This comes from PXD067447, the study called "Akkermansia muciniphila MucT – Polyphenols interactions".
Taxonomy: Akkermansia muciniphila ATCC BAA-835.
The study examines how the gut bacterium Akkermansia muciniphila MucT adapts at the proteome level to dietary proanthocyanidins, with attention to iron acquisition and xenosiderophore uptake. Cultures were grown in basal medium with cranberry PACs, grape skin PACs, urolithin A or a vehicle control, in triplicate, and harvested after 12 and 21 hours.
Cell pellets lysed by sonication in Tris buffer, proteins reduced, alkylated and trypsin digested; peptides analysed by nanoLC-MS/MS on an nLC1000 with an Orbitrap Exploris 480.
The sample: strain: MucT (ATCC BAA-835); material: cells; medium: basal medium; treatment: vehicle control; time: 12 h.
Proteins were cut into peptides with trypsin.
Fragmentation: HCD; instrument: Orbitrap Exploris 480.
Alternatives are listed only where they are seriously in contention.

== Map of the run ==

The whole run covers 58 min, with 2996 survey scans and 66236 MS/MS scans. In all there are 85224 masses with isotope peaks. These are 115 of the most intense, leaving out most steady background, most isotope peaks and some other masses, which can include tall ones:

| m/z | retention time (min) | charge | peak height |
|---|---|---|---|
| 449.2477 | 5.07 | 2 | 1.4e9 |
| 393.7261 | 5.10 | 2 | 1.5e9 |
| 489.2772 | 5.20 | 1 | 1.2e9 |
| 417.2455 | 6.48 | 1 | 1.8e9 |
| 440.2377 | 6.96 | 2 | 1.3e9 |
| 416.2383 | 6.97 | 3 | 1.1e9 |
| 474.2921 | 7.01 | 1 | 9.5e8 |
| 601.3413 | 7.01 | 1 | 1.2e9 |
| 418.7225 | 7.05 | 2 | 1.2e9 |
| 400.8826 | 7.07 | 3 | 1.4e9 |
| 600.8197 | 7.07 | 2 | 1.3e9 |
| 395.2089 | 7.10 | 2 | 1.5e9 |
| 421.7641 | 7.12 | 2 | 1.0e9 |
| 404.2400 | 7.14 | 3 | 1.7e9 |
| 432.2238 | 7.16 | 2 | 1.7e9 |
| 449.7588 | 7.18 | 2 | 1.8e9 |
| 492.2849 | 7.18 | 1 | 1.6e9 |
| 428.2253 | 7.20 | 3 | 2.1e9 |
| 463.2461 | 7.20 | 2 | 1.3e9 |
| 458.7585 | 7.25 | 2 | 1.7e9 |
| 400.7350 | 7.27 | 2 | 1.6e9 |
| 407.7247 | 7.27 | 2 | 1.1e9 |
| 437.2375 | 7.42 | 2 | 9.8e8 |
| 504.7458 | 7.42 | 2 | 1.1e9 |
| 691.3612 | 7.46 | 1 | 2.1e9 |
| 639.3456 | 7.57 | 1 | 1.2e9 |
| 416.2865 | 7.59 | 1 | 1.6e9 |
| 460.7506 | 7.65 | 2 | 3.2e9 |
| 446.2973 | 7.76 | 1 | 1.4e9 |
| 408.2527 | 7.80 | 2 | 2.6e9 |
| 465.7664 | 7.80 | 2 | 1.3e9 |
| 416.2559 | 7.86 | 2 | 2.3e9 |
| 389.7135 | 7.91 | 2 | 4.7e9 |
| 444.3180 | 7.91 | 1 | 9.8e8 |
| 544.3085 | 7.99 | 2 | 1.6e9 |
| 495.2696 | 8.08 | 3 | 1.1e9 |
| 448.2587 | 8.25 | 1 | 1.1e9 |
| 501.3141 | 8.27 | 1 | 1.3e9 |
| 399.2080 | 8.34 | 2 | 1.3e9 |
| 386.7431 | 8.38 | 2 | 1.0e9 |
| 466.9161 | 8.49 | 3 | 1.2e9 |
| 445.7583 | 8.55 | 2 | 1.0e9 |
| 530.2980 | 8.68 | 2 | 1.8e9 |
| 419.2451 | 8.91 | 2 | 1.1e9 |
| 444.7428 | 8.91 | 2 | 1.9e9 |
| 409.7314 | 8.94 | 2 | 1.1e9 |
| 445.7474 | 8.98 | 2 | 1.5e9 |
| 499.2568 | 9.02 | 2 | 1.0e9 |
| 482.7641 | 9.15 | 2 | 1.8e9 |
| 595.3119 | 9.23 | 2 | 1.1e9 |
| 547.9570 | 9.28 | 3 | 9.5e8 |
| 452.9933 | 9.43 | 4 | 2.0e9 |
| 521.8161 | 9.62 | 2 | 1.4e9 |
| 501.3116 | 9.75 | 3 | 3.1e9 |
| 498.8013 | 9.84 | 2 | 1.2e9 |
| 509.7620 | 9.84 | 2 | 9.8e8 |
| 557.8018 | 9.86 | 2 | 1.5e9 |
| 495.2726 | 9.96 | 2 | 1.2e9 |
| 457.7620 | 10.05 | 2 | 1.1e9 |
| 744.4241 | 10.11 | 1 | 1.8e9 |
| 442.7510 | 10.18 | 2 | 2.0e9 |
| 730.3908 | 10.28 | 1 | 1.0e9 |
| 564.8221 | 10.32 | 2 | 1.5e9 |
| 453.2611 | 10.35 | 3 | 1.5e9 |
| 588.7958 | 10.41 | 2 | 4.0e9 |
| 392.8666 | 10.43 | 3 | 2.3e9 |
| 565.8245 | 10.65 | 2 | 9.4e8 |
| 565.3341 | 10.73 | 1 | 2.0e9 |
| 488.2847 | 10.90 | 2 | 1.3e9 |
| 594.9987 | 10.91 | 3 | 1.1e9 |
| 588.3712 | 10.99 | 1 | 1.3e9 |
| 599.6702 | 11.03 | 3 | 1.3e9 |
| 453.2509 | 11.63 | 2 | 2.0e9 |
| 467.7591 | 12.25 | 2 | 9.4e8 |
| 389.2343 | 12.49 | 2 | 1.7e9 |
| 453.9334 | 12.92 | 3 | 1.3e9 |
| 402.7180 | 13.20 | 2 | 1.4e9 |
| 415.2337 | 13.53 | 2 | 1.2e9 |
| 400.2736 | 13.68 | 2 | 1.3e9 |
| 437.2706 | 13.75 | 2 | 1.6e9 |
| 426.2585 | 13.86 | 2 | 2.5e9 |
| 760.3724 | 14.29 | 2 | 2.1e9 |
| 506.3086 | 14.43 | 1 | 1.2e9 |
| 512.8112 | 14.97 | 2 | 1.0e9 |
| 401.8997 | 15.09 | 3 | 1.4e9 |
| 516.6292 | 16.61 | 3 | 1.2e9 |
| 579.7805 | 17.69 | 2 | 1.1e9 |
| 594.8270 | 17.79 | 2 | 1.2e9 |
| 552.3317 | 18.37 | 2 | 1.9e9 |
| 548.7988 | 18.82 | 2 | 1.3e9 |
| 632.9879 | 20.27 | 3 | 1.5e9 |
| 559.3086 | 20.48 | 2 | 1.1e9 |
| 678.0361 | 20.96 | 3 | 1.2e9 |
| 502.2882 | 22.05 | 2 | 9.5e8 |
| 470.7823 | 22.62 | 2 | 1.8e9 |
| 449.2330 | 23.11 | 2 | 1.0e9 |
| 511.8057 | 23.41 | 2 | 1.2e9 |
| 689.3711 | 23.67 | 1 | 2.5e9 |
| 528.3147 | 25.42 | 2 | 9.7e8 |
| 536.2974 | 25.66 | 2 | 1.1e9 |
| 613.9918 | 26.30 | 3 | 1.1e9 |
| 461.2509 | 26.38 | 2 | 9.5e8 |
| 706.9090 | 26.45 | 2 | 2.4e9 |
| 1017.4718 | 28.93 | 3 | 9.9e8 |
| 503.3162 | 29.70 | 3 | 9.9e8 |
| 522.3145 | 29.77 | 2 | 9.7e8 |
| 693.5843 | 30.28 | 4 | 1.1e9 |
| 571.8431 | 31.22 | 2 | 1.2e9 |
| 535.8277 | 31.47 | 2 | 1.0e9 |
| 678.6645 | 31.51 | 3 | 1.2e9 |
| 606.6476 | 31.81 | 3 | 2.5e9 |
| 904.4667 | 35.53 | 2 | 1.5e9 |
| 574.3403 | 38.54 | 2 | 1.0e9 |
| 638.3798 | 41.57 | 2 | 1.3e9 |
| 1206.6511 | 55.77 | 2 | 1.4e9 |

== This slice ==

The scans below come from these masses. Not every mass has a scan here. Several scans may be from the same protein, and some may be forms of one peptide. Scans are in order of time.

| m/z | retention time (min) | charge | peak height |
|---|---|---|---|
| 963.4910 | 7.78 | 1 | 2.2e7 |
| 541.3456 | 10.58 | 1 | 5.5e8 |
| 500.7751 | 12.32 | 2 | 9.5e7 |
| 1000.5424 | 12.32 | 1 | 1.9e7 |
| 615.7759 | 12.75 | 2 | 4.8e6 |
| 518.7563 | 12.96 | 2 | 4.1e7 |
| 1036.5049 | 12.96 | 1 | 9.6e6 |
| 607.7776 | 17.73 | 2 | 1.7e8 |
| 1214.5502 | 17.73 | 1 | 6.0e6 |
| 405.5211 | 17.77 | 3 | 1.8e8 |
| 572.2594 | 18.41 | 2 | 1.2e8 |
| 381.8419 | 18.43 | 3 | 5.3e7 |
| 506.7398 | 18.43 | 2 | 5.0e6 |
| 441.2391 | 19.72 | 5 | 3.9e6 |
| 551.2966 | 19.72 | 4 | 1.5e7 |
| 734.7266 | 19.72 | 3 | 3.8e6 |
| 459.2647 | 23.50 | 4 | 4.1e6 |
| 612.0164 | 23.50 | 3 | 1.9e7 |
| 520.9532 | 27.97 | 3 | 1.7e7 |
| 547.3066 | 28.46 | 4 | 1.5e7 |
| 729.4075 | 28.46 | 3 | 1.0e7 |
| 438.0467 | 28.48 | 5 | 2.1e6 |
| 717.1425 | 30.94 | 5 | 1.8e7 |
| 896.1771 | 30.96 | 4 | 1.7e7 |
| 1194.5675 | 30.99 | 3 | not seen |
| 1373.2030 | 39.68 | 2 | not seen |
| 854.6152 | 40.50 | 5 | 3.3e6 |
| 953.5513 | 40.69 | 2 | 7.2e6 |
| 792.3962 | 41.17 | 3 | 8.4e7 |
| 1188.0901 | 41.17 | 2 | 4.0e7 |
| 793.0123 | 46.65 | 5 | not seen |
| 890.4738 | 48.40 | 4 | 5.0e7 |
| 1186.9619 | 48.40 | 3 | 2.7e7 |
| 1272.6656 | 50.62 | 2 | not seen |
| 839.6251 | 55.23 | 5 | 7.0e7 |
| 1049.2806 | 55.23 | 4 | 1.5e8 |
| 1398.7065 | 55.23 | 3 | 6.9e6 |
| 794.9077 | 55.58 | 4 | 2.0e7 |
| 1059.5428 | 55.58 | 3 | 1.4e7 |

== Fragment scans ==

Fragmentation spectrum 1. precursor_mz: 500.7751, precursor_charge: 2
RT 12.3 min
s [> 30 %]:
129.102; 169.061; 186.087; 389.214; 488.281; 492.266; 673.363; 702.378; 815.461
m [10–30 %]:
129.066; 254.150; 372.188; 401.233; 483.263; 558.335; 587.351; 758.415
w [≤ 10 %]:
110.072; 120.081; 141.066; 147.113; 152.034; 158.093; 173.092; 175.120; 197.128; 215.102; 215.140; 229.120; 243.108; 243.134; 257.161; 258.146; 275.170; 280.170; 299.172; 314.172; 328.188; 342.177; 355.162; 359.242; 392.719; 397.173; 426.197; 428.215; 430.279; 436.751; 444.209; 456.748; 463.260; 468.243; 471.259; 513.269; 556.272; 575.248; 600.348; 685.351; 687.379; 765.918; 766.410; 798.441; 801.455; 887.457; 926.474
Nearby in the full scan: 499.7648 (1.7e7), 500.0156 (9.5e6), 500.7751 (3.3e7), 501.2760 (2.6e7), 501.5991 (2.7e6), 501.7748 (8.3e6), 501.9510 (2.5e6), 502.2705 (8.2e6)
Assignment: GQIDVVNQK (confidence 0.99)
Source protein: Elongation factor G (fusA, B2UMU2)
Annotated peaks:
y1-18 129.102
y1 147.113
a2 158.093
b2-17 169.061
b2 186.087
DV internal 215.102
ID internal 229.120
NQ internal 243.108
y2-18 257.161
y2-17 258.146
y2 275.170
b3 299.172
DVV internal 314.172
IDV internal 328.188
VNQ internal 342.177
y3-17 372.188
y3 389.214
b4-17 397.173
DVVN internal 428.215
y8-18^2+ 463.260
y4-17 471.259
y4 488.281
parent-17^2+ 492.266
b5 513.269
y5 587.351
y6-17 685.351
y6 702.378
y7-17 798.441
y7 815.461

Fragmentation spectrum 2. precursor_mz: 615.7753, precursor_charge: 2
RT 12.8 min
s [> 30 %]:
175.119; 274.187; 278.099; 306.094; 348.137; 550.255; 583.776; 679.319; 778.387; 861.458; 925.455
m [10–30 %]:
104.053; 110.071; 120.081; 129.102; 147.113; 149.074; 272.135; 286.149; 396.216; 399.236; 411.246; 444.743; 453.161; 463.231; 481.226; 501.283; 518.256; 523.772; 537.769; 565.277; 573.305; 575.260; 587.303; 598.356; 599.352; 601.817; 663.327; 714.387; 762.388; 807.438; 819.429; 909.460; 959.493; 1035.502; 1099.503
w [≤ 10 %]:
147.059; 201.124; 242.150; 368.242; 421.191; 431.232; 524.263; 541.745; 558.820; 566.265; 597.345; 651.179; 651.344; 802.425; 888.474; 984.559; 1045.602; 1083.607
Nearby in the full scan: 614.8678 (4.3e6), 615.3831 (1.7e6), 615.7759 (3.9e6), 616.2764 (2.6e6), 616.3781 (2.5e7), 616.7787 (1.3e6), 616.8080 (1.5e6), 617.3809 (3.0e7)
Assignment: MC(pam)FVNKM(ox)DR (confidence 0.90)
Source protein: Elongation factor G (fusA, B2UMU2)
Annotated peaks:
Imm-M 104.053
Imm-F 120.081
y1 175.119
y2-18 272.135
a2 278.099
b2 306.094
C(pam)FV internal 421.191
y7-64^2+ 431.232
b3 453.161
y7^2+ 463.231
y8-64^2+ 518.256
y8-17^2+ 541.745
y8^2+ 550.255
y4 565.277
parent-64^2+ 583.776
y5 679.319
y6-64 714.387
y6 778.387
y7-64 861.458
y7 925.455
y8-64 1035.502
y8 1099.503

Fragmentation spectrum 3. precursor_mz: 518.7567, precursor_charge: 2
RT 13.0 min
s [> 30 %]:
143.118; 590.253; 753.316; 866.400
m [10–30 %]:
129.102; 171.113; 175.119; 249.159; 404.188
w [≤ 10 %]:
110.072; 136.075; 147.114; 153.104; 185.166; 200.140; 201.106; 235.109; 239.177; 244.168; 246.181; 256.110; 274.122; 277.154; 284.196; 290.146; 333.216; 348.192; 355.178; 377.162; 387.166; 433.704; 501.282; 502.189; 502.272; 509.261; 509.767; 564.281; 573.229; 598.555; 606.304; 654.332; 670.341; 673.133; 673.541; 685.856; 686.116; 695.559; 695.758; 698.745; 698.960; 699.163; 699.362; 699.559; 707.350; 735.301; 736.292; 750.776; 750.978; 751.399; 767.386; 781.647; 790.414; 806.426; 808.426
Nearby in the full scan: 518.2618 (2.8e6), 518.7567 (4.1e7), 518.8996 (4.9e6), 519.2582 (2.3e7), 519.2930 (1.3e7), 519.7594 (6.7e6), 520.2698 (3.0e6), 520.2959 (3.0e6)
Assignment: AVIYADNDR (confidence 0.99)
Source protein: Elongation factor G (fusA, B2UMU2)
Annotated peaks:
Imm-Y 136.075
a2 143.118
b2-18 153.104
b2 171.113
y1 175.119
YA internal 235.109
IY-28 internal 249.159
IY internal 277.154
b3 284.196
y2 290.146
IYA internal 348.192
y6^2+ 377.162
y3-17 387.166
y3 404.188
y7^2+ 433.704
y4-17 502.189
y5-17 573.229
y5 590.253
y6-18 735.301
y6-17 736.292
y6 753.316
y7 866.400

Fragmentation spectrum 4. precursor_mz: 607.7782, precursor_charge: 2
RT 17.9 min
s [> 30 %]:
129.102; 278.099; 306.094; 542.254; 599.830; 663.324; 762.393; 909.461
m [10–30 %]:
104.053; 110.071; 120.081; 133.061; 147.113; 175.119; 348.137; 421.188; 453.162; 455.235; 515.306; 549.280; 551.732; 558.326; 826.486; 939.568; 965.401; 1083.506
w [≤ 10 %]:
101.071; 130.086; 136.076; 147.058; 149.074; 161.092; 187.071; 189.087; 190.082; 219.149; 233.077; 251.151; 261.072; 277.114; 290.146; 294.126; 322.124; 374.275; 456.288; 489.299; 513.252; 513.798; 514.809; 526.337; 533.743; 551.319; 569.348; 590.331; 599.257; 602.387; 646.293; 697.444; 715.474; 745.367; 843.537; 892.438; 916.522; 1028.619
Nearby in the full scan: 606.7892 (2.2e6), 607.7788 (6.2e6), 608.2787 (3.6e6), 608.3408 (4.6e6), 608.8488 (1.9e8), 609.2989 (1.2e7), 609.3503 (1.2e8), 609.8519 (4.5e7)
Compared with scan 2, this peptide measures about 15.99 Da lighter. Recurring here: scan 2's b2, b3 and y1. Shifted by that mass, divided by the ion's charge: scan 2's y4 to 549.280, y5 to 663.324, y6 to 762.393, y7 to 909.461, y7^2+ to 455.235.
Assignment: MC(pam)FVNKMDR (confidence 0.90)
Source protein: Elongation factor G (fusA, B2UMU2)
Annotated peaks:
Imm-M 104.053
Imm-F 120.081
y1 175.119
a2 278.099
y2 290.146
C(pam)F-28 internal 294.126
b2 306.094
C(pam)F internal 322.124
y3 421.188
b3 453.162
y7^2+ 455.235
y8-17^2+ 533.743
y8^2+ 542.254
y4 549.280
y5-17 646.293
y5 663.324
y6-17 745.367
y6 762.393
y7-17 892.438
y7 909.461
y8 1083.506

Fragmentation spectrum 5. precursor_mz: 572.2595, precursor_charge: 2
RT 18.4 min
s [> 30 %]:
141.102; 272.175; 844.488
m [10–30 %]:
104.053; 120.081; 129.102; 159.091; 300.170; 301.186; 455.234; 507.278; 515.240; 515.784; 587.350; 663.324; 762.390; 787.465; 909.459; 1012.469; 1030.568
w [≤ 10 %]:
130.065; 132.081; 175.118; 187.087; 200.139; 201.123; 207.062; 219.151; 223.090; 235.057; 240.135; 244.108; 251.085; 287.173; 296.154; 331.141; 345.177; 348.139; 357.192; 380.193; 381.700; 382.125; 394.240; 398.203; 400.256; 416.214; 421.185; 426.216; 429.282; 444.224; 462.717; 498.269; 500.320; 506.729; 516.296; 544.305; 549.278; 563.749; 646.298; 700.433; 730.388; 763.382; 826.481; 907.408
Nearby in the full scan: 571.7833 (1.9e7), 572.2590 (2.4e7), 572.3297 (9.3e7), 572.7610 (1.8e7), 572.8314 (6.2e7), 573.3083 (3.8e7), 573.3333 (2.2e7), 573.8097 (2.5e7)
Compared with scan 4, this peptide measures about 71.04 Da lighter. Shared peaks include that scan's y1, y3, y4, y5, y6, y7 and y7^2+. Moved by the same mass: that scan's b2 to 235.057, b3 to 382.125, y8 to 1012.469.
Assignment: MCFVNKMDR (confidence 0.99)
Source protein: Elongation factor G (fusA, B2UMU2)
Annotated peaks:
Imm-M 104.053
Imm-F 120.081
y1 175.118
a2 207.062
b2 235.057
y6^2+ 381.700
b3 382.125
y3 421.185
y7^2+ 455.234
y4 549.278
parent-17^2+ 563.749
y5-17 646.298
y5 663.324
y6 762.390
y7 909.459
y8 1012.469
Probably mixed in: IWGSLSAKPGK, 2+, precursor 572.33. Ions: b2 300.170, y3 301.186, b3 357.192, y4 429.282, b4 444.224, y5 500.320, y6 587.350, y7 700.433, y8 787.465, y9 844.488, y10 1030.568

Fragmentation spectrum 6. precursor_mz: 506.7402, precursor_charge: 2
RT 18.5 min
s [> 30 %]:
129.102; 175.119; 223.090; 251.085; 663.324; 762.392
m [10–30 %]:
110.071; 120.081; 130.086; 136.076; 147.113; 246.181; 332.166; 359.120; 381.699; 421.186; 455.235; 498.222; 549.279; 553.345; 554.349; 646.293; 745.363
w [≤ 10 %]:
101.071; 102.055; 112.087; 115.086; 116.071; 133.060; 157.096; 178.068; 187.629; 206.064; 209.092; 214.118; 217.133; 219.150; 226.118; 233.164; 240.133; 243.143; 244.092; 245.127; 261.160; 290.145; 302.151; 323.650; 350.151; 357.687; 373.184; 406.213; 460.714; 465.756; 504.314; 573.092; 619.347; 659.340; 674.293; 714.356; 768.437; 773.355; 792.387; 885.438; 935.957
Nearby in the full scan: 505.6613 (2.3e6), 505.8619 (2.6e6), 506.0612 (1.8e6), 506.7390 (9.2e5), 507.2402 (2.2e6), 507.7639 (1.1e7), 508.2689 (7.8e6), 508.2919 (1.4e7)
Against scan 5, this peptide measures about 131.04 Da lighter. The two peak together, so the shorter may have broken off the longer in the ion source. The peaks in common include that scan's y1, y3, y4, y5, y6, y6^2+ and y7^2+. Shifted by that mass: scan 5's b3 to 251.085 (b2 here).
Assignment: CFVNKMDR (confidence 0.99)
Source protein: Elongation factor G (fusA, B2UMU2)
Annotated peaks:
Imm-R-17 112.087
Imm-F 120.081
y1 175.119
VN internal 214.118
a2 223.090
b2 251.085
y2 290.145
y5-17^2+ 323.650
y5^2+ 332.166
b3 350.151
y6-17^2+ 373.184
y6^2+ 381.699
y3 421.186
y7^2+ 455.235
parent-17^2+ 498.222
y4 549.279
y5-17 646.293
y5 663.324
y6-17 745.363
y6 762.392

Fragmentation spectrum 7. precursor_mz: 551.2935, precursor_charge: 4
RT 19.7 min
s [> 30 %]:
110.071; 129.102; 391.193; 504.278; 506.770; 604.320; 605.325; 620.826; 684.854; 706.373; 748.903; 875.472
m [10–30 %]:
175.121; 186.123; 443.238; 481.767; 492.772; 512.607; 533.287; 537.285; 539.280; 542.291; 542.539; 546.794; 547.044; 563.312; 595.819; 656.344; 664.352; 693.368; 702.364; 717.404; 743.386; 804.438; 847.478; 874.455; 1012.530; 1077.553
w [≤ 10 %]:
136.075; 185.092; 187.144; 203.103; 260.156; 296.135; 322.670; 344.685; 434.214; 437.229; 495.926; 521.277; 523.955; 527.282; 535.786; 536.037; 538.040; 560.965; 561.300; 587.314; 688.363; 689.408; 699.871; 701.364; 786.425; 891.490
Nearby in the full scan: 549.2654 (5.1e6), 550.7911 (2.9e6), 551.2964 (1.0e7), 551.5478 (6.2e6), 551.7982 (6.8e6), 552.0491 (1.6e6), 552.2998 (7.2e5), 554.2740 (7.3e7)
Assignment: YRNIGISAHIDAGKTTLSER (confidence 0.90)
Source protein: Elongation factor G (fusA, B2UMU2)
Annotated peaks:
Imm-H 110.071
Imm-Y 136.075
y1 175.121
TT-18 internal 185.092
GK internal 186.123
TT internal 203.103
SAH internal 296.135
y6-18^2+ 344.685
y3 391.193
b3 434.214
y12^3+ 443.238
y9^2+ 481.767
y14^3+ 495.926
y4 504.278
b9^2+ 506.770
b15^3+ 533.287
y10^2+ 539.280
parent-18^4+ 546.794
parent-17^4+ 547.044
b10^2+ 563.312
y5-18 587.314
y11^2+ 595.819
b5 604.320
y5 605.325
b11^2+ 620.826
b12^2+ 656.344
y12^2+ 664.352
b13^2+ 684.854
y6-18 688.363
a6 689.408
y13^2+ 699.871
y6 706.373
b6 717.404
y14^2+ 743.386
b14^2+ 748.903
b7-18 786.425
b7 804.438
a8 847.478
y8-17 874.455
b8 875.472
y8 891.490
b9 1012.530
y10 1077.553

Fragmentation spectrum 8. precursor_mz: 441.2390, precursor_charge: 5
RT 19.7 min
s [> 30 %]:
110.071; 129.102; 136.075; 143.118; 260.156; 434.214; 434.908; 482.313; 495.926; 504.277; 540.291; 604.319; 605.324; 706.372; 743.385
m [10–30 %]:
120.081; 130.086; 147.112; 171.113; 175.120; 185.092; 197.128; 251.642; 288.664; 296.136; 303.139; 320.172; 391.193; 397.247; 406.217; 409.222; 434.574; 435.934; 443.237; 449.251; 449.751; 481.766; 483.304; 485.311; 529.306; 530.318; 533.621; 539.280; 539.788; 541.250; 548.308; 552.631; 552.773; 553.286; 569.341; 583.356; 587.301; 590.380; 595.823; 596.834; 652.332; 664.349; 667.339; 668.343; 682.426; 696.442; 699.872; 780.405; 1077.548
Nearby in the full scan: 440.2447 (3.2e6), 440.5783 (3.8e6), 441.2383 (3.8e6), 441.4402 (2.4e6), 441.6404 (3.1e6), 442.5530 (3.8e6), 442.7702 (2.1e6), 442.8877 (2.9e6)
Same neutral mass as scan 7, in a different charge state and at about the same time. Recurring here: scan 7's y10, y10^2+, y11^2+, y12^2+, y12^3+, y13^2+, y14^2+ and y14^3+.
Assignment: YRNIGISAHIDAGKTTLSER (confidence 0.99)
Source protein: Elongation factor G (fusA, B2UMU2)
Annotated peaks:
Imm-H 110.071
Imm-Y 136.075
IG-28 internal 143.118
IG internal 171.113
y1 175.120
SAH internal 296.136
b2 320.172
y3 391.193
a3 406.217
y7-17^2+ 409.222
b3 434.214
y12^3+ 443.237
y9^2+ 481.766
y14^3+ 495.926
y4 504.277
y15^3+ 533.621
y10^2+ 539.280
y16^3+ 552.631
y11^2+ 595.823
b5 604.319
y5 605.324
y12^2+ 664.349
y13^2+ 699.872
y6 706.372
y14^2+ 743.385
y10 1077.548

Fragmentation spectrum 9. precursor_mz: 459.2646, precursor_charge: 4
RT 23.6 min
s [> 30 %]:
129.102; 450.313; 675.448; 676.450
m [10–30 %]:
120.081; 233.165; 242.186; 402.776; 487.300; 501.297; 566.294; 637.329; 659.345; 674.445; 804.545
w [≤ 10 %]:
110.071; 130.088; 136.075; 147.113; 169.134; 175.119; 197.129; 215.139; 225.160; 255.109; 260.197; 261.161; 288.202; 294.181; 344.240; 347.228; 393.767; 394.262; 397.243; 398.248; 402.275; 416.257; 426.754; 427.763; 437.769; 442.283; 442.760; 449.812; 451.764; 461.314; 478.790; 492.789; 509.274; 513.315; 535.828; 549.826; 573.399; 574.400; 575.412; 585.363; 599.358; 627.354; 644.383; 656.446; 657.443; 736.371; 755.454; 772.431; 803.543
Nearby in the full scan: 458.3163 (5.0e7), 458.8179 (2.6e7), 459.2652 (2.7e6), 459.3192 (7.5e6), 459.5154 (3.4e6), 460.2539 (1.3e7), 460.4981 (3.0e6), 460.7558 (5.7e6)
Assignment: RATIANKFVPVAGGSAFK (confidence 0.99)
Source protein: Elongation factor G (fusA, B2UMU2)
Annotated peaks:
Imm-F 120.081
y1-18 129.102
y1-17 130.088
y1 147.113
y2 294.181
b4 442.283
b8-18^2+ 442.760
b8^2+ 451.764
b9-17^2+ 492.789
b9^2+ 501.297
y5 509.274
b5 513.315
b10^2+ 549.826
y6 566.294
b11^2+ 599.358
b6 627.354
y7 637.329
b7 755.454

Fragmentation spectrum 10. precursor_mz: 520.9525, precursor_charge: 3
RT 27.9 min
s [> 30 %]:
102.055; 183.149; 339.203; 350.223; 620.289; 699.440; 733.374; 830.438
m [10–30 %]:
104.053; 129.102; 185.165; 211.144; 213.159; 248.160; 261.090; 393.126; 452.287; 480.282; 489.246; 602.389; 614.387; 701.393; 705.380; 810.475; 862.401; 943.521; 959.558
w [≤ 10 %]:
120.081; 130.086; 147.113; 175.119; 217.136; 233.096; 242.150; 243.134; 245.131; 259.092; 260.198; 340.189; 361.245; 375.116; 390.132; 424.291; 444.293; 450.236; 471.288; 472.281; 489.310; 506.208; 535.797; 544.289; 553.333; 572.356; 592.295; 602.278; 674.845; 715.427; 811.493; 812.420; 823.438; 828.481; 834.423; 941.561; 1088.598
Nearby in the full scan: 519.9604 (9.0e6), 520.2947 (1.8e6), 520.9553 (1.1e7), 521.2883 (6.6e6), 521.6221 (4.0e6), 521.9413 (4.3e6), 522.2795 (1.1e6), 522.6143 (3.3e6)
Assignment: VLMEEPFTPKELK (confidence 0.99)
Source protein: Elongation factor G (fusA, B2UMU2)
Annotated peaks:
Imm-E 102.055
Imm-M 104.053
Imm-F 120.081
y1-18 129.102
y1-17 130.086
y1 147.113
a2 185.165
b2 213.159
y2 260.198
y8^2+ 480.282
y9-18^2+ 535.797
y5 614.387
y11^2+ 674.845
y8 959.558
y9 1088.598

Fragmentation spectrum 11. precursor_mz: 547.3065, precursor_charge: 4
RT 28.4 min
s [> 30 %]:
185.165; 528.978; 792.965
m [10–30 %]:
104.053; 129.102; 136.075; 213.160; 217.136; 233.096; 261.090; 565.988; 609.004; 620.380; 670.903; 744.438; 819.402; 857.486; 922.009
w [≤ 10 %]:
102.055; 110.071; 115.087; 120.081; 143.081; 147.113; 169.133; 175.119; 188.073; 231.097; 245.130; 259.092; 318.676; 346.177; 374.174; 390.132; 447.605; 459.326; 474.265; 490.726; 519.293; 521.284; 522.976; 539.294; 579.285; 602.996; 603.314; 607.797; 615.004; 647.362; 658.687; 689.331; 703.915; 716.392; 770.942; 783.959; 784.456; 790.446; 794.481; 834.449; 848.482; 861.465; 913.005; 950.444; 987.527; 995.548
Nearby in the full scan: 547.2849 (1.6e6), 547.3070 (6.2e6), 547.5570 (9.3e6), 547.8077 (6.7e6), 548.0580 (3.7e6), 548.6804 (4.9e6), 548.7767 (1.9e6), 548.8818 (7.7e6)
Relative to scan 10, this peptide measures about 625.36 Da heavier. Recurring here: that scan's b2. Moved by the same mass, divided by the ion's charge: scan 10's y8^2+ to 792.965 (y13^2+ here), y11^2+ to 987.527 (y16^2+ here).
Assignment: VLMEEPFTPKELKEAIRR (confidence 0.90)
Source protein: Elongation factor G (fusA, B2UMU2)
Annotated peaks:
Imm-E 102.055
Imm-M 104.053
Imm-F 120.081
y1 175.119
a2 185.165
b2 213.160
LM-28 internal 217.136
EE-28 internal 231.097
ME-28 internal 233.096
LM internal 245.130
EE internal 259.092
ME internal 261.090
PFT internal 346.177
LME internal 374.174
MEE internal 390.132
y11^3+ 447.605
y13^3+ 528.978
y15^3+ 615.004
y10^2+ 620.380
y16^3+ 658.687
y11^2+ 670.903
y12^2+ 744.438
y13-18^2+ 783.959
y13-17^2+ 784.456
y13^2+ 792.965
y14-18^2+ 848.482
y14^2+ 857.486
y15-18^2+ 913.005
y15^2+ 922.009
y16^2+ 987.527

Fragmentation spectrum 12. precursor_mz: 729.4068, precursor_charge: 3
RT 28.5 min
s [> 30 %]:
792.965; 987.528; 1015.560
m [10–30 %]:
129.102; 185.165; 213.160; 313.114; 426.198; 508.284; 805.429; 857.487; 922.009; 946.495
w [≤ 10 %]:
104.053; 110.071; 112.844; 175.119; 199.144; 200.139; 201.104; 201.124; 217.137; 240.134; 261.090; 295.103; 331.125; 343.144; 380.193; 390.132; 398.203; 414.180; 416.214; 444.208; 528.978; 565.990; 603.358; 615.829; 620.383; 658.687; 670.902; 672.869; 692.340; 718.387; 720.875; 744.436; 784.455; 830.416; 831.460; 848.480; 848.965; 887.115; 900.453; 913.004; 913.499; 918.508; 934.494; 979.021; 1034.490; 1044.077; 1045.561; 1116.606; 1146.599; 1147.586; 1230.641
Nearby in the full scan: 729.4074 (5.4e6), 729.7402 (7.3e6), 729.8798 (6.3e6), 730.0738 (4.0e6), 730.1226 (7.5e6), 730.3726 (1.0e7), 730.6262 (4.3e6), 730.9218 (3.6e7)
Same neutral mass as scan 11, in a different charge state and at about the same time. Recurring here: that scan's y10^2+, y11^2+, y12^2+, y13^2+, y14^2+, y15^2+, y16^2+ and y16^3+.
Assignment: VLMEEPFTPKELKEAIRR (confidence 0.99)
Source protein: Elongation factor G (fusA, B2UMU2)
Annotated peaks:
Imm-M 104.053
y1 175.119
a2 185.165
b2 213.160
MEE internal 390.132
y10^2+ 620.383
y16^3+ 658.687
y11^2+ 670.902
y12^2+ 744.436
y13-17^2+ 784.455
y13^2+ 792.965
y14-18^2+ 848.480
y14-17^2+ 848.965
y14^2+ 857.487
y15-18^2+ 913.004
y15-17^2+ 913.499
y15^2+ 922.009
y16-17^2+ 979.021
y16^2+ 987.528
y17^2+ 1044.077

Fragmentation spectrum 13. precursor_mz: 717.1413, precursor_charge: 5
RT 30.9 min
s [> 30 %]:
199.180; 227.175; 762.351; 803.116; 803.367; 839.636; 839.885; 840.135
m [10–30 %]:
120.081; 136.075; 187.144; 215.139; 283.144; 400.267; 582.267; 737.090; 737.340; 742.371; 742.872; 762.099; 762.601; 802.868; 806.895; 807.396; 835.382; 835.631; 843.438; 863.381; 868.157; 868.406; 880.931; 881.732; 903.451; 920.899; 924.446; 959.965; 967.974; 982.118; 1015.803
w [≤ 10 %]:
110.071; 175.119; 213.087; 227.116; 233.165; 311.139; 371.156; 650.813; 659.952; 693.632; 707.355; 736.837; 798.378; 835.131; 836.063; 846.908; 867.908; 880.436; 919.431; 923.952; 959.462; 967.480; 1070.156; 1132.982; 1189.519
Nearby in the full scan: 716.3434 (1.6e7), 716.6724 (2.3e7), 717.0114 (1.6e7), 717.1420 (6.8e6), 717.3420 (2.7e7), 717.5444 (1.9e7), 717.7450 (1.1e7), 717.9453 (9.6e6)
Assignment: ILFYTGMIHKIGETHDGSTTTDWMEQERER (confidence 0.99)
Source protein: Elongation factor G (fusA, B2UMU2)
Annotated peaks:
Imm-H 110.071
Imm-F 120.081
Imm-Y 136.075
y1 175.119
a2 199.180
b2 227.175
y8^2+ 582.267
y16^3+ 659.952
y17^3+ 693.632
y21^3+ 836.063
y14^2+ 863.381
y22^3+ 881.732
y23^3+ 919.431
y15^2+ 920.899
y25^3+ 982.118
y26^3+ 1015.803
y27^3+ 1070.156
y19^2+ 1132.982
y20^2+ 1189.519

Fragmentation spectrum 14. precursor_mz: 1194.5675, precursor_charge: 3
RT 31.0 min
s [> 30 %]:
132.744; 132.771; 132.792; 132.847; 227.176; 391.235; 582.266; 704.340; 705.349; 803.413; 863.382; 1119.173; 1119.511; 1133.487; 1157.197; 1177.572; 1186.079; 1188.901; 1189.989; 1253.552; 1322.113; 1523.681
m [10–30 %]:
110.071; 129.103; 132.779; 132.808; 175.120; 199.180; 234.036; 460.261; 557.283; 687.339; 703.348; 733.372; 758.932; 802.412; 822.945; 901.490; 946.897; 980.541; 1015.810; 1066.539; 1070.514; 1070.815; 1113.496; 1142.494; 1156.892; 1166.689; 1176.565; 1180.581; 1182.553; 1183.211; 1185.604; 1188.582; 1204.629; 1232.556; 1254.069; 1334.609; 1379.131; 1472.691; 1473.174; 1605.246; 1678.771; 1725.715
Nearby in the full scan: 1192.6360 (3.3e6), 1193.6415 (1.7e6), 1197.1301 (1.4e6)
The same neutral mass as scan 13, in a different charge state and at about the same time. The peaks in common include that scan's b2, y1, y8^2+ and y14^2+.
Assignment: ILFYTGMIHKIGETHDGSTTTDWMEQERER (confidence 0.90)
Source protein: Elongation factor G (fusA, B2UMU2)
Annotated peaks:
Imm-H 110.071
y1 175.120
a2 199.180
b2 227.176
y3 460.261
y8^2+ 582.266
y14^2+ 863.382
y28^3+ 1119.173
y28^3+ isotope 1119.511
parent-18^3+ 1188.582
parent-17^3+ 1188.901
y21^2+ 1253.552
y22^2+ 1322.113
y25^2+ 1472.691

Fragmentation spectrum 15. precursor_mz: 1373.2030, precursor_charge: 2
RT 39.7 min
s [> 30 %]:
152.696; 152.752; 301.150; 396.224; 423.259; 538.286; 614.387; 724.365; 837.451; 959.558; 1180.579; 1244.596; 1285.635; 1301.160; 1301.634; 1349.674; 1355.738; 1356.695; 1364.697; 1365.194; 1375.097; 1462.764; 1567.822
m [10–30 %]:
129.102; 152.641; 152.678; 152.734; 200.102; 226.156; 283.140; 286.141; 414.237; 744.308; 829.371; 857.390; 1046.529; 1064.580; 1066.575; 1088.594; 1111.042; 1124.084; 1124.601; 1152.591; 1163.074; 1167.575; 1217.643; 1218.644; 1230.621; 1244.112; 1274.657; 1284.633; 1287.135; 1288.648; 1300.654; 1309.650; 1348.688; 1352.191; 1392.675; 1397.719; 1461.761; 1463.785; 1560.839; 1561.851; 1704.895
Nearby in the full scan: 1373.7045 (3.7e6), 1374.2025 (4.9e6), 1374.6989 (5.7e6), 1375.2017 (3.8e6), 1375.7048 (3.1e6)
Against scan 10, the neutral mass is about 1184.56 Da heavier. Shared peaks include that scan's y5, y8 and y9. Moved by the same mass: that scan's b2 to 1397.719 (b13 here).
Assignment: VADVDDELAEKVLMEEPFTPKELK (confidence 0.90)
Source protein: Elongation factor G (fusA, B2UMU2)
Annotated peaks:
y1-18 129.102
b3 286.141
y5 614.387
b7 744.308
b8 857.390
y8 959.558
y9 1088.594
y10 1217.643
y10 isotope 1218.644
y21^2+ 1230.621
b12 1284.633
b12 isotope 1285.635
y11 1348.688
parent-17^2+ 1364.697
parent-17^2+ isotope 1365.194
b13 1397.719
y12 1461.761
y13 1560.839
y13 isotope 1561.851

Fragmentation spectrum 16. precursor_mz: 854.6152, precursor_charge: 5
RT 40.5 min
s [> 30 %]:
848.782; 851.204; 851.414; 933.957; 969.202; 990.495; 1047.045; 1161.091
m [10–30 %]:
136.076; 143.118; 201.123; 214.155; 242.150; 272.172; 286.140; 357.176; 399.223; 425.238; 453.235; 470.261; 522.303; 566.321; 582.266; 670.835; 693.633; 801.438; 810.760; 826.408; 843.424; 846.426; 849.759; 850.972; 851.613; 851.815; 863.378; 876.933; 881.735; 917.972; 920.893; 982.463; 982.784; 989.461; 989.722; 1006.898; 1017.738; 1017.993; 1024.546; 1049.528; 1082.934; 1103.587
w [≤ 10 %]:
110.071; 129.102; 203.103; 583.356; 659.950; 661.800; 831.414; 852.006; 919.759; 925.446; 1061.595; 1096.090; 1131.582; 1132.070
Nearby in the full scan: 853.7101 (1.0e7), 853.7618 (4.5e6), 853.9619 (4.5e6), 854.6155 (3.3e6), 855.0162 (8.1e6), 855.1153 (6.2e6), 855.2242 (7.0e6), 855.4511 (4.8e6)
Relative to scan 13, this peptide measures about 687.37 Da heavier. Recurring here: scan 13's y8^2+, y14^2+, y15^2+, y16^3+, y17^3+ and y22^3+.
Assignment: TTLSERILFYTGMIHKIGETHDGSTTTDWMEQERER (confidence 0.90)
Source protein: Elongation factor G (fusA, B2UMU2)
Annotated peaks:
Imm-H 110.071
Imm-Y 136.076
b2 203.103
b9-18^2+ 522.303
y8^2+ 582.266
y16^3+ 659.950
y17^3+ 693.633
b7 801.438
parent-17^5+ 851.204
y14^2+ 863.378
y22^3+ 881.735
y15^2+ 920.893
b9 1061.595
b19^2+ 1096.090

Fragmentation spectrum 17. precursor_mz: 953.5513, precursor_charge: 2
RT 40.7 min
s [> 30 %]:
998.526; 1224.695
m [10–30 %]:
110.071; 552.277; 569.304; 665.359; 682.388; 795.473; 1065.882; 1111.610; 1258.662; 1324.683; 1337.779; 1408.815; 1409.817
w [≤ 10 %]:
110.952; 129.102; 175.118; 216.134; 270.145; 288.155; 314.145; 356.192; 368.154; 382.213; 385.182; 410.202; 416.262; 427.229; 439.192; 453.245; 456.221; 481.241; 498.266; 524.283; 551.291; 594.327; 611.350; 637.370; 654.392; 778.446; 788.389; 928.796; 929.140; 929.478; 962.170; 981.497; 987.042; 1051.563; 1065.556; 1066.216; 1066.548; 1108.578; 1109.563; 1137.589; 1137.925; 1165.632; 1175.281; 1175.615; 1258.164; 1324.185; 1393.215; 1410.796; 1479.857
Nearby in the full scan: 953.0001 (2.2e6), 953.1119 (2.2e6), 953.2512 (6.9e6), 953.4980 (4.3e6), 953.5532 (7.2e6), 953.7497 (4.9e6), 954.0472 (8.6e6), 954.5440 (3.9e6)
Assignment: LGANAAAILIPIGAEDQLR (confidence 0.90)
Source protein: Elongation factor G (fusA, B2UMU2)
Annotated peaks:
y1 175.118
GANA internal 314.145
b4 356.192
b5-17 410.202
y3 416.262
b5 427.229
b6-17 481.241
b6 498.266
b7-18 551.291
b7-17 552.277
b7 569.304
a8 654.392
b8-17 665.359
b8 682.388
b9-17 778.446
y7 788.389
b9 795.473
y9-17 981.497
y9 998.526
y10 1111.610
y11 1224.695
y12 1337.779
y13 1408.815
y13 isotope 1409.817
y14 1479.857

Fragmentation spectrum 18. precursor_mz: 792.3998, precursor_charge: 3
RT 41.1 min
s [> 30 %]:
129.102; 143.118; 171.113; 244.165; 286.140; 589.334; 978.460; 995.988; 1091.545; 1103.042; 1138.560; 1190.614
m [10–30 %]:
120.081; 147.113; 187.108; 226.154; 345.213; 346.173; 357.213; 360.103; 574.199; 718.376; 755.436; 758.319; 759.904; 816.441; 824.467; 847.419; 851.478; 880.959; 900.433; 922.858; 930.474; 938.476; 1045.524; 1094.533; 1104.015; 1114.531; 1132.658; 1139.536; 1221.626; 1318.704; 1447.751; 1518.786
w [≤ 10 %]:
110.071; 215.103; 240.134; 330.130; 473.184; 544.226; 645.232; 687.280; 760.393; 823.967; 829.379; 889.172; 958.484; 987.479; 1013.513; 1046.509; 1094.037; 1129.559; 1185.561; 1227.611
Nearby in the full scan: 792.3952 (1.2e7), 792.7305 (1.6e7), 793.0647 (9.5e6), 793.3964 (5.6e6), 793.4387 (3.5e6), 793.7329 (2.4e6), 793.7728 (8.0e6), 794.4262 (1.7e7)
Relative to scan 15, the neutral mass is about 370.21 Da lighter. Shared peaks include scan 15's b3. Moved by the same mass: that scan's y5 to 244.165 (y2 here), y8 to 589.334 (y5 here), y9 to 718.376 (y6 here), y10 to 847.419 (y7 here), y11 to 978.460 (y8 here).
Assignment: VADVDDELAEKVLMEEPFTPK (confidence 0.90)
Source protein: Elongation factor G (fusA, B2UMU2)
Annotated peaks:
Imm-F 120.081
y1-18 129.102
a2 143.118
y1 147.113
b2 171.113
DV-28 internal 187.108
DV internal 215.103
y2-18 226.154
y2 244.165
b3 286.140
DVD internal 330.130
y3 345.213
PFT internal 346.173
EKV internal 357.213
DDE internal 360.103
y5 589.334
y6 718.376
y13^2+ 759.904
y14^2+ 816.441
y7 847.419
y15^2+ 880.959
y16^2+ 938.476
y8 978.460
y17-17^2+ 987.479
y17^2+ 995.988
y18^2+ 1045.524
y9 1091.545
y19-18^2+ 1094.037
y19-18^2+ isotope 1094.533
y19^2+ 1103.042
y20^2+ 1138.560
b11 1185.561
y10 1190.614
y11 1318.704
y12 1447.751
y13 1518.786

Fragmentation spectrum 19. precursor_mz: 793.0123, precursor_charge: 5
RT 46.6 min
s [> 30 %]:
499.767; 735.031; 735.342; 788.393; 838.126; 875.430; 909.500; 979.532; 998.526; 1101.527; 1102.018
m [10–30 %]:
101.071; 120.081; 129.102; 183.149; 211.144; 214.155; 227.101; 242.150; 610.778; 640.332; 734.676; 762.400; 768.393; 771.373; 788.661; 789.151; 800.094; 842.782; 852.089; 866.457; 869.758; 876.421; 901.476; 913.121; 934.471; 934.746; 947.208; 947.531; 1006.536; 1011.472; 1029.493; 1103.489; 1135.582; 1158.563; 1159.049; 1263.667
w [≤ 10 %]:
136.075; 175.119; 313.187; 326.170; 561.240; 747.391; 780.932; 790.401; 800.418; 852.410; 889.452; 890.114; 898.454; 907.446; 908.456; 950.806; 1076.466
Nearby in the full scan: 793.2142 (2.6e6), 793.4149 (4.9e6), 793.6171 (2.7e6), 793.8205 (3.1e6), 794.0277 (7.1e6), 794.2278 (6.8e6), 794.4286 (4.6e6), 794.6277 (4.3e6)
Relative to scan 17, the neutral mass is about 2054.94 Da heavier. Shared peaks include scan 17's y1, y7 and y9.
Assignment: MDRTGANFNNVLDDIHNKLGANAAAILIPIGAEDQLR (confidence 0.90)
Source protein: Elongation factor G (fusA, B2UMU2)
Annotated peaks:
Imm-Q 101.071
Imm-F 120.081
y1 175.119
LGA internal 242.150
y9^2+ 499.767
b5 561.240
b11^2+ 610.778
y7-17 771.373
y7 788.393
b25^3+ 875.430
y8 901.476
b26^3+ 913.121
y27^3+ 947.531
b27^3+ 950.806
y9 998.526

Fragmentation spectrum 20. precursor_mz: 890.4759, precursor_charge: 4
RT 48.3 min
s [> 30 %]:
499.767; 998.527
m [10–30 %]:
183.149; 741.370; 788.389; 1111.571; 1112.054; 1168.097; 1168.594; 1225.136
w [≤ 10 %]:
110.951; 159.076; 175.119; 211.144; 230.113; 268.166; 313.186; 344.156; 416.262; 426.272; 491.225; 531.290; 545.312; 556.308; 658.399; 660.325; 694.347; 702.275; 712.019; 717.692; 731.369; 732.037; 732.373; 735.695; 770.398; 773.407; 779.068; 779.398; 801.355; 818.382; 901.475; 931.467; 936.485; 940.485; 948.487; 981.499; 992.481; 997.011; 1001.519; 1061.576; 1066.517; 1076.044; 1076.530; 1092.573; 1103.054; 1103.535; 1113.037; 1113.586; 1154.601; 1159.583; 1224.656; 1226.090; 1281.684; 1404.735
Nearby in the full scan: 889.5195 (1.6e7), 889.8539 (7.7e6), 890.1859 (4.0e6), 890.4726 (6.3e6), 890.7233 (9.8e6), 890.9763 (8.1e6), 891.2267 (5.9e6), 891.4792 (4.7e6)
Compared with scan 19, the neutral mass is about 402.15 Da lighter. Recurring here: scan 19's y1, y7, y8, y9 and y9^2+. Moved by the same mass, divided by the ion's charge: scan 19's b25^3+ to 741.370 (b22^3+ here), b26^3+ to 779.068 (b23^3+ here).
Assignment: TGANFNNVLDDIHNKLGANAAAILIPIGAEDQLR (confidence 0.99)
Source protein: Elongation factor G (fusA, B2UMU2)
Annotated peaks:
b2 159.076
y1 175.119
IP-28 internal 183.149
IP internal 211.144
b3 230.113
PIG internal 268.166
b4 344.156
y3 416.262
b5 491.225
y9^2+ 499.767
y4 531.290
y10^2+ 556.308
y5 660.325
b21^3+ 717.692
y6 731.369
b22^3+ 741.370
b23^3+ 779.068
b23^3+ isotope 779.398
y7 788.389
b8-17 801.355
b8 818.382
y8 901.475
b9 931.467
y9-17 981.499
y9 998.527
b21^2+ 1076.044
b23-17^2+ 1159.583
b23^2+ 1168.097
b23^2+ isotope 1168.594

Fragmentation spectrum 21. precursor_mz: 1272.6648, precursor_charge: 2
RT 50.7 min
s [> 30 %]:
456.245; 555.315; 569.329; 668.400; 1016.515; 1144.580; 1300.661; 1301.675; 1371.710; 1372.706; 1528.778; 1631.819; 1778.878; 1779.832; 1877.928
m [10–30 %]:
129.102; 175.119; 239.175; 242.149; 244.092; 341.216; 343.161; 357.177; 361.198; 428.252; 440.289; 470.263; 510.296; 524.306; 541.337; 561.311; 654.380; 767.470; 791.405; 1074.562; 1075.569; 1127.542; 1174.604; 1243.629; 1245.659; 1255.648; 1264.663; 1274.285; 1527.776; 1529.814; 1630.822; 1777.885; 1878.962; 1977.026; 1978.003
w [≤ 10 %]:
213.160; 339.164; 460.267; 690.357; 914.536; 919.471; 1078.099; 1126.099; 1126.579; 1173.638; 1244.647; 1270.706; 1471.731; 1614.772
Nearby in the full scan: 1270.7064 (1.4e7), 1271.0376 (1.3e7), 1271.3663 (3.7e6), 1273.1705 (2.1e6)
Assignment: VLDGAIVVFCGVAGVQPQTETVWR (confidence 0.99)
Source protein: Elongation factor G (fusA, B2UMU2)
Annotated peaks:
y1 175.119
b2 213.160
GAI internal 242.149
DGA internal 244.092
GAIV internal 341.216
LDGA internal 357.177
y2 361.198
a5 428.252
b5 456.245
y3 460.267
a6 541.337
y4 561.311
b6 569.329
b7 668.400
y5 690.357
b8 767.470
y6 791.405
b9 914.536
y7 919.471
y8 1016.515
b11 1074.562
b11 isotope 1075.569
y9-18 1126.579
y9-17 1127.542
y9 1144.580
b12 1173.638
y10 1243.629
b13 1244.647
y11 1300.661
b14 1301.675
y12 1371.710
y12 isotope 1372.706
y14 1527.776
y15 1630.822
y16 1777.885

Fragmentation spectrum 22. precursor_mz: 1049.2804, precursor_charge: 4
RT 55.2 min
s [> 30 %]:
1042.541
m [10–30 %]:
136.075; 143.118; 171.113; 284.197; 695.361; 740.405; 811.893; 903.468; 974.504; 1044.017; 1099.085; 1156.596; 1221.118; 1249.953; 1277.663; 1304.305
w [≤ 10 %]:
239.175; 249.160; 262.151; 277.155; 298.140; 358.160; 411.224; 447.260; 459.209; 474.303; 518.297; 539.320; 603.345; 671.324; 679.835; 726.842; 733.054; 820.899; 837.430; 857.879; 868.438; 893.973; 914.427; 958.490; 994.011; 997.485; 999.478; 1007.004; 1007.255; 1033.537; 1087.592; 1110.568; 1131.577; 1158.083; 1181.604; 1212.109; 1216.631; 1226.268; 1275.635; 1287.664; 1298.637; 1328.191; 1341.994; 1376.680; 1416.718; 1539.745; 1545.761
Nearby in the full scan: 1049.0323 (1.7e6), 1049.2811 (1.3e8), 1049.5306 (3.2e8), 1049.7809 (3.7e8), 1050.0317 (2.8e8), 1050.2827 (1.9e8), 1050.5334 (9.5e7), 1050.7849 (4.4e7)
Assignment: AVIYADNDRLGSTYTIEDIPAELKEEAELAYHELVSR (confidence 0.99)
Source protein: Elongation factor G (fusA, B2UMU2)
Annotated peaks:
Imm-Y 136.075
a2 143.118
b2 171.113
IY-28 internal 249.160
y2 262.151
IY internal 277.155
b3 284.197
PAE internal 298.140
IED internal 358.160
IPAE internal 411.224
b4 447.260
TIED internal 459.209
y4 474.303
b5 518.297
PAELK internal 539.320
y5 603.345
b13-18^2+ 679.835
y18^3+ 695.361
y19^3+ 733.054
y6 740.405
b15-18^2+ 811.893
b15^2+ 820.899
y14^2+ 837.430
b16-18^2+ 868.438
y15^2+ 893.973
y7 903.468
y16^2+ 958.490
y8 974.504
y17^2+ 994.011
b18^2+ 999.478
y18-18^2+ 1033.537
y18^2+ 1042.541
y9 1087.592
y19^2+ 1099.085
b10 1131.577
y20^2+ 1156.596
y21-18^2+ 1212.109
y10 1216.631
y21^2+ 1221.118
y32^3+ 1226.268
y33^3+ 1249.953
b12 1275.635
y22^2+ 1277.663
y11 1287.664
y34^3+ 1304.305
y23^2+ 1328.191
y35^3+ 1341.994
b13 1376.680
y12 1416.718
b14 1539.745
y13 1545.761

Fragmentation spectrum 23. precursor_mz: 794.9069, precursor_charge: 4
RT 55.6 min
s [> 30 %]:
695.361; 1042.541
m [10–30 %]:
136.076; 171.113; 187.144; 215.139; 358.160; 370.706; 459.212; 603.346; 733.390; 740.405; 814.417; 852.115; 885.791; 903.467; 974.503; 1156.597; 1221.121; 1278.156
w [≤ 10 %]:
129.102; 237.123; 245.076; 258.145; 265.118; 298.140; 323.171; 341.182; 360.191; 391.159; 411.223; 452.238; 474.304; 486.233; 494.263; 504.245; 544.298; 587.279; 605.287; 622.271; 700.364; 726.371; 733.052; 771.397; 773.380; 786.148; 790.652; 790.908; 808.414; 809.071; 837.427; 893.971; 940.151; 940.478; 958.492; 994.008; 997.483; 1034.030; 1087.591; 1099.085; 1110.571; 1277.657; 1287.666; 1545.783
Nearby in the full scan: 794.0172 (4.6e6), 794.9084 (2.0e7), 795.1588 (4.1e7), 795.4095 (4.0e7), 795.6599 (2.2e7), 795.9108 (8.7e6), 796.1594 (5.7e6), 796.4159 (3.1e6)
Relative to scan 22, the neutral mass is about 1017.49 Da lighter. The peaks in common include that scan's y17^2+, y18^2+, y18^3+, y19^2+, y19^3+, y20^2+, y21^2+ and y22^2+. Shifted by that mass: that scan's b12 to 258.145 (b3 here).
Assignment: LGSTYTIEDIPAELKEEAELAYHELVSR (confidence 0.99)
Source protein: Elongation factor G (fusA, B2UMU2)
Annotated peaks:
Imm-Y 136.076
b2 171.113
TI-28 internal 187.144
TI internal 215.139
TY-28 internal 237.123
ED internal 245.076
b3 258.145
TY internal 265.118
PAE internal 298.140
b4-18 341.182
IED internal 358.160
y6^2+ 370.706
IPAE internal 411.223
y7^2+ 452.238
TIED internal 459.212
y4 474.304
b5-18 504.245
y9^2+ 544.298
y5 603.346
b6-18 605.287
y18^3+ 695.361
y19^3+ 733.052
y19^3+ isotope 733.390
y6 740.405
y20^3+ 771.397
y13^2+ 773.380
parent-17^4+ 790.652
parent-17^4+ isotope 790.908
y21^3+ 814.417
y14^2+ 837.427
y22^3+ 852.115
y23^3+ 885.791
y15^2+ 893.971
y7 903.467
y24^3+ 940.151
y24^3+ isotope 940.478
y16^2+ 958.492
y8 974.503
y17^2+ 994.008
y18-17^2+ 1034.030
y18^2+ 1042.541
y9 1087.591
y19^2+ 1099.085
y20^2+ 1156.597
y21^2+ 1221.121
y22^2+ 1277.657
y22^2+ isotope 1278.156
y11 1287.666

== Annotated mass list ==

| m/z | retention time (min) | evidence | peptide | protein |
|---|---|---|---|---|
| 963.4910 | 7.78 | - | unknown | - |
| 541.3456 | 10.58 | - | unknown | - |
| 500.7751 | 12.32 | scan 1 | GQIDVVNQK | fusA |
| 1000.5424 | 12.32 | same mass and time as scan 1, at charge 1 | GQIDVVNQK | fusA |
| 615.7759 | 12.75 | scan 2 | MC(pam)FVNKM(ox)DR | fusA |
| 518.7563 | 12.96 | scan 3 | AVIYADNDR | fusA |
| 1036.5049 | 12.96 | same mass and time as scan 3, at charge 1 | AVIYADNDR | fusA |
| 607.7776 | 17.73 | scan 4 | MC(pam)FVNKMDR | fusA |
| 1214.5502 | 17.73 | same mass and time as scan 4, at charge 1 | MC(pam)FVNKMDR | fusA |
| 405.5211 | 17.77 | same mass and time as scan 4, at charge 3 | MC(pam)FVNKMDR | fusA |
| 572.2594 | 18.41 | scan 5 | MCFVNKMDR | fusA |
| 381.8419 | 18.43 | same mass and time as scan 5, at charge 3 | MCFVNKMDR | fusA |
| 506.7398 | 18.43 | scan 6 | CFVNKMDR | fusA |
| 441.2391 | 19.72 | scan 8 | YRNIGISAHIDAGKTTLSER | fusA |
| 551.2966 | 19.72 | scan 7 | YRNIGISAHIDAGKTTLSER | fusA |
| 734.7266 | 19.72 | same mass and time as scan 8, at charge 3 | YRNIGISAHIDAGKTTLSER | fusA |
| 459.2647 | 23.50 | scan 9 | RATIANKFVPVAGGSAFK | fusA |
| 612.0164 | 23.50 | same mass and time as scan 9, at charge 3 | RATIANKFVPVAGGSAFK | fusA |
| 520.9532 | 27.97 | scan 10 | VLMEEPFTPKELK | fusA |
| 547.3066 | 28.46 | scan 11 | VLMEEPFTPKELKEAIRR | fusA |
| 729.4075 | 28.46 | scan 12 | VLMEEPFTPKELKEAIRR | fusA |
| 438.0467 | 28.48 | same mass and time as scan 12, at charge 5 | VLMEEPFTPKELKEAIRR | fusA |
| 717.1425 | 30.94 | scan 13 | ILFYTGMIHKIGETHDGSTTTDWMEQERER | fusA |
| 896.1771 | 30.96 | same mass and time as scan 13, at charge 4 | ILFYTGMIHKIGETHDGSTTTDWMEQERER | fusA |
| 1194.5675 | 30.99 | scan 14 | ILFYTGMIHKIGETHDGSTTTDWMEQERER | fusA |
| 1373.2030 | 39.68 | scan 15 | VADVDDELAEKVLMEEPFTPKELK | fusA |
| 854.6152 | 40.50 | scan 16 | TTLSERILFYTGMIHKIGETHDGSTTTDWMEQERER | fusA |
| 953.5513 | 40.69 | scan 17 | LGANAAAILIPIGAEDQLR | fusA |
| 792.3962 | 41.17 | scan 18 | VADVDDELAEKVLMEEPFTPK | fusA |
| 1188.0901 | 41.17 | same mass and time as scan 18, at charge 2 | VADVDDELAEKVLMEEPFTPK | fusA |
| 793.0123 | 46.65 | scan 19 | MDRTGANFNNVLDDIHNKLGANAAAILIPIGAEDQLR | fusA |
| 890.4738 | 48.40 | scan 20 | TGANFNNVLDDIHNKLGANAAAILIPIGAEDQLR | fusA |
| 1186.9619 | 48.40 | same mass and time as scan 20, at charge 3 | TGANFNNVLDDIHNKLGANAAAILIPIGAEDQLR | fusA |
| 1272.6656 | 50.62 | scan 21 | VLDGAIVVFCGVAGVQPQTETVWR | fusA |
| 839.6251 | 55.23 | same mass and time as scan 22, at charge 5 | AVIYADNDRLGSTYTIEDIPAELKEEAELAYHELVSR | fusA |
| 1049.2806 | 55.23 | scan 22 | AVIYADNDRLGSTYTIEDIPAELKEEAELAYHELVSR | fusA |
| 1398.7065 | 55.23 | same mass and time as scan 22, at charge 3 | AVIYADNDRLGSTYTIEDIPAELKEEAELAYHELVSR | fusA |
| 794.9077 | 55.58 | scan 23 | LGSTYTIEDIPAELKEEAELAYHELVSR | fusA |
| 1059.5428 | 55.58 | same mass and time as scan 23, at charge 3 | LGSTYTIEDIPAELKEEAELAYHELVSR | fusA |

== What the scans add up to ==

- Scans 1, 2, 3, 4, 5, 6, 7, 8, 9, 10, 11, 12, 13, 14, 15, 16, 17, 18, 19, 20, 21, 22 and 23: 18 peptides of Elongation factor G (fusA, B2UMU2). These scans cover residues 17-66, 119-142 and 152-286 of its 715 residues.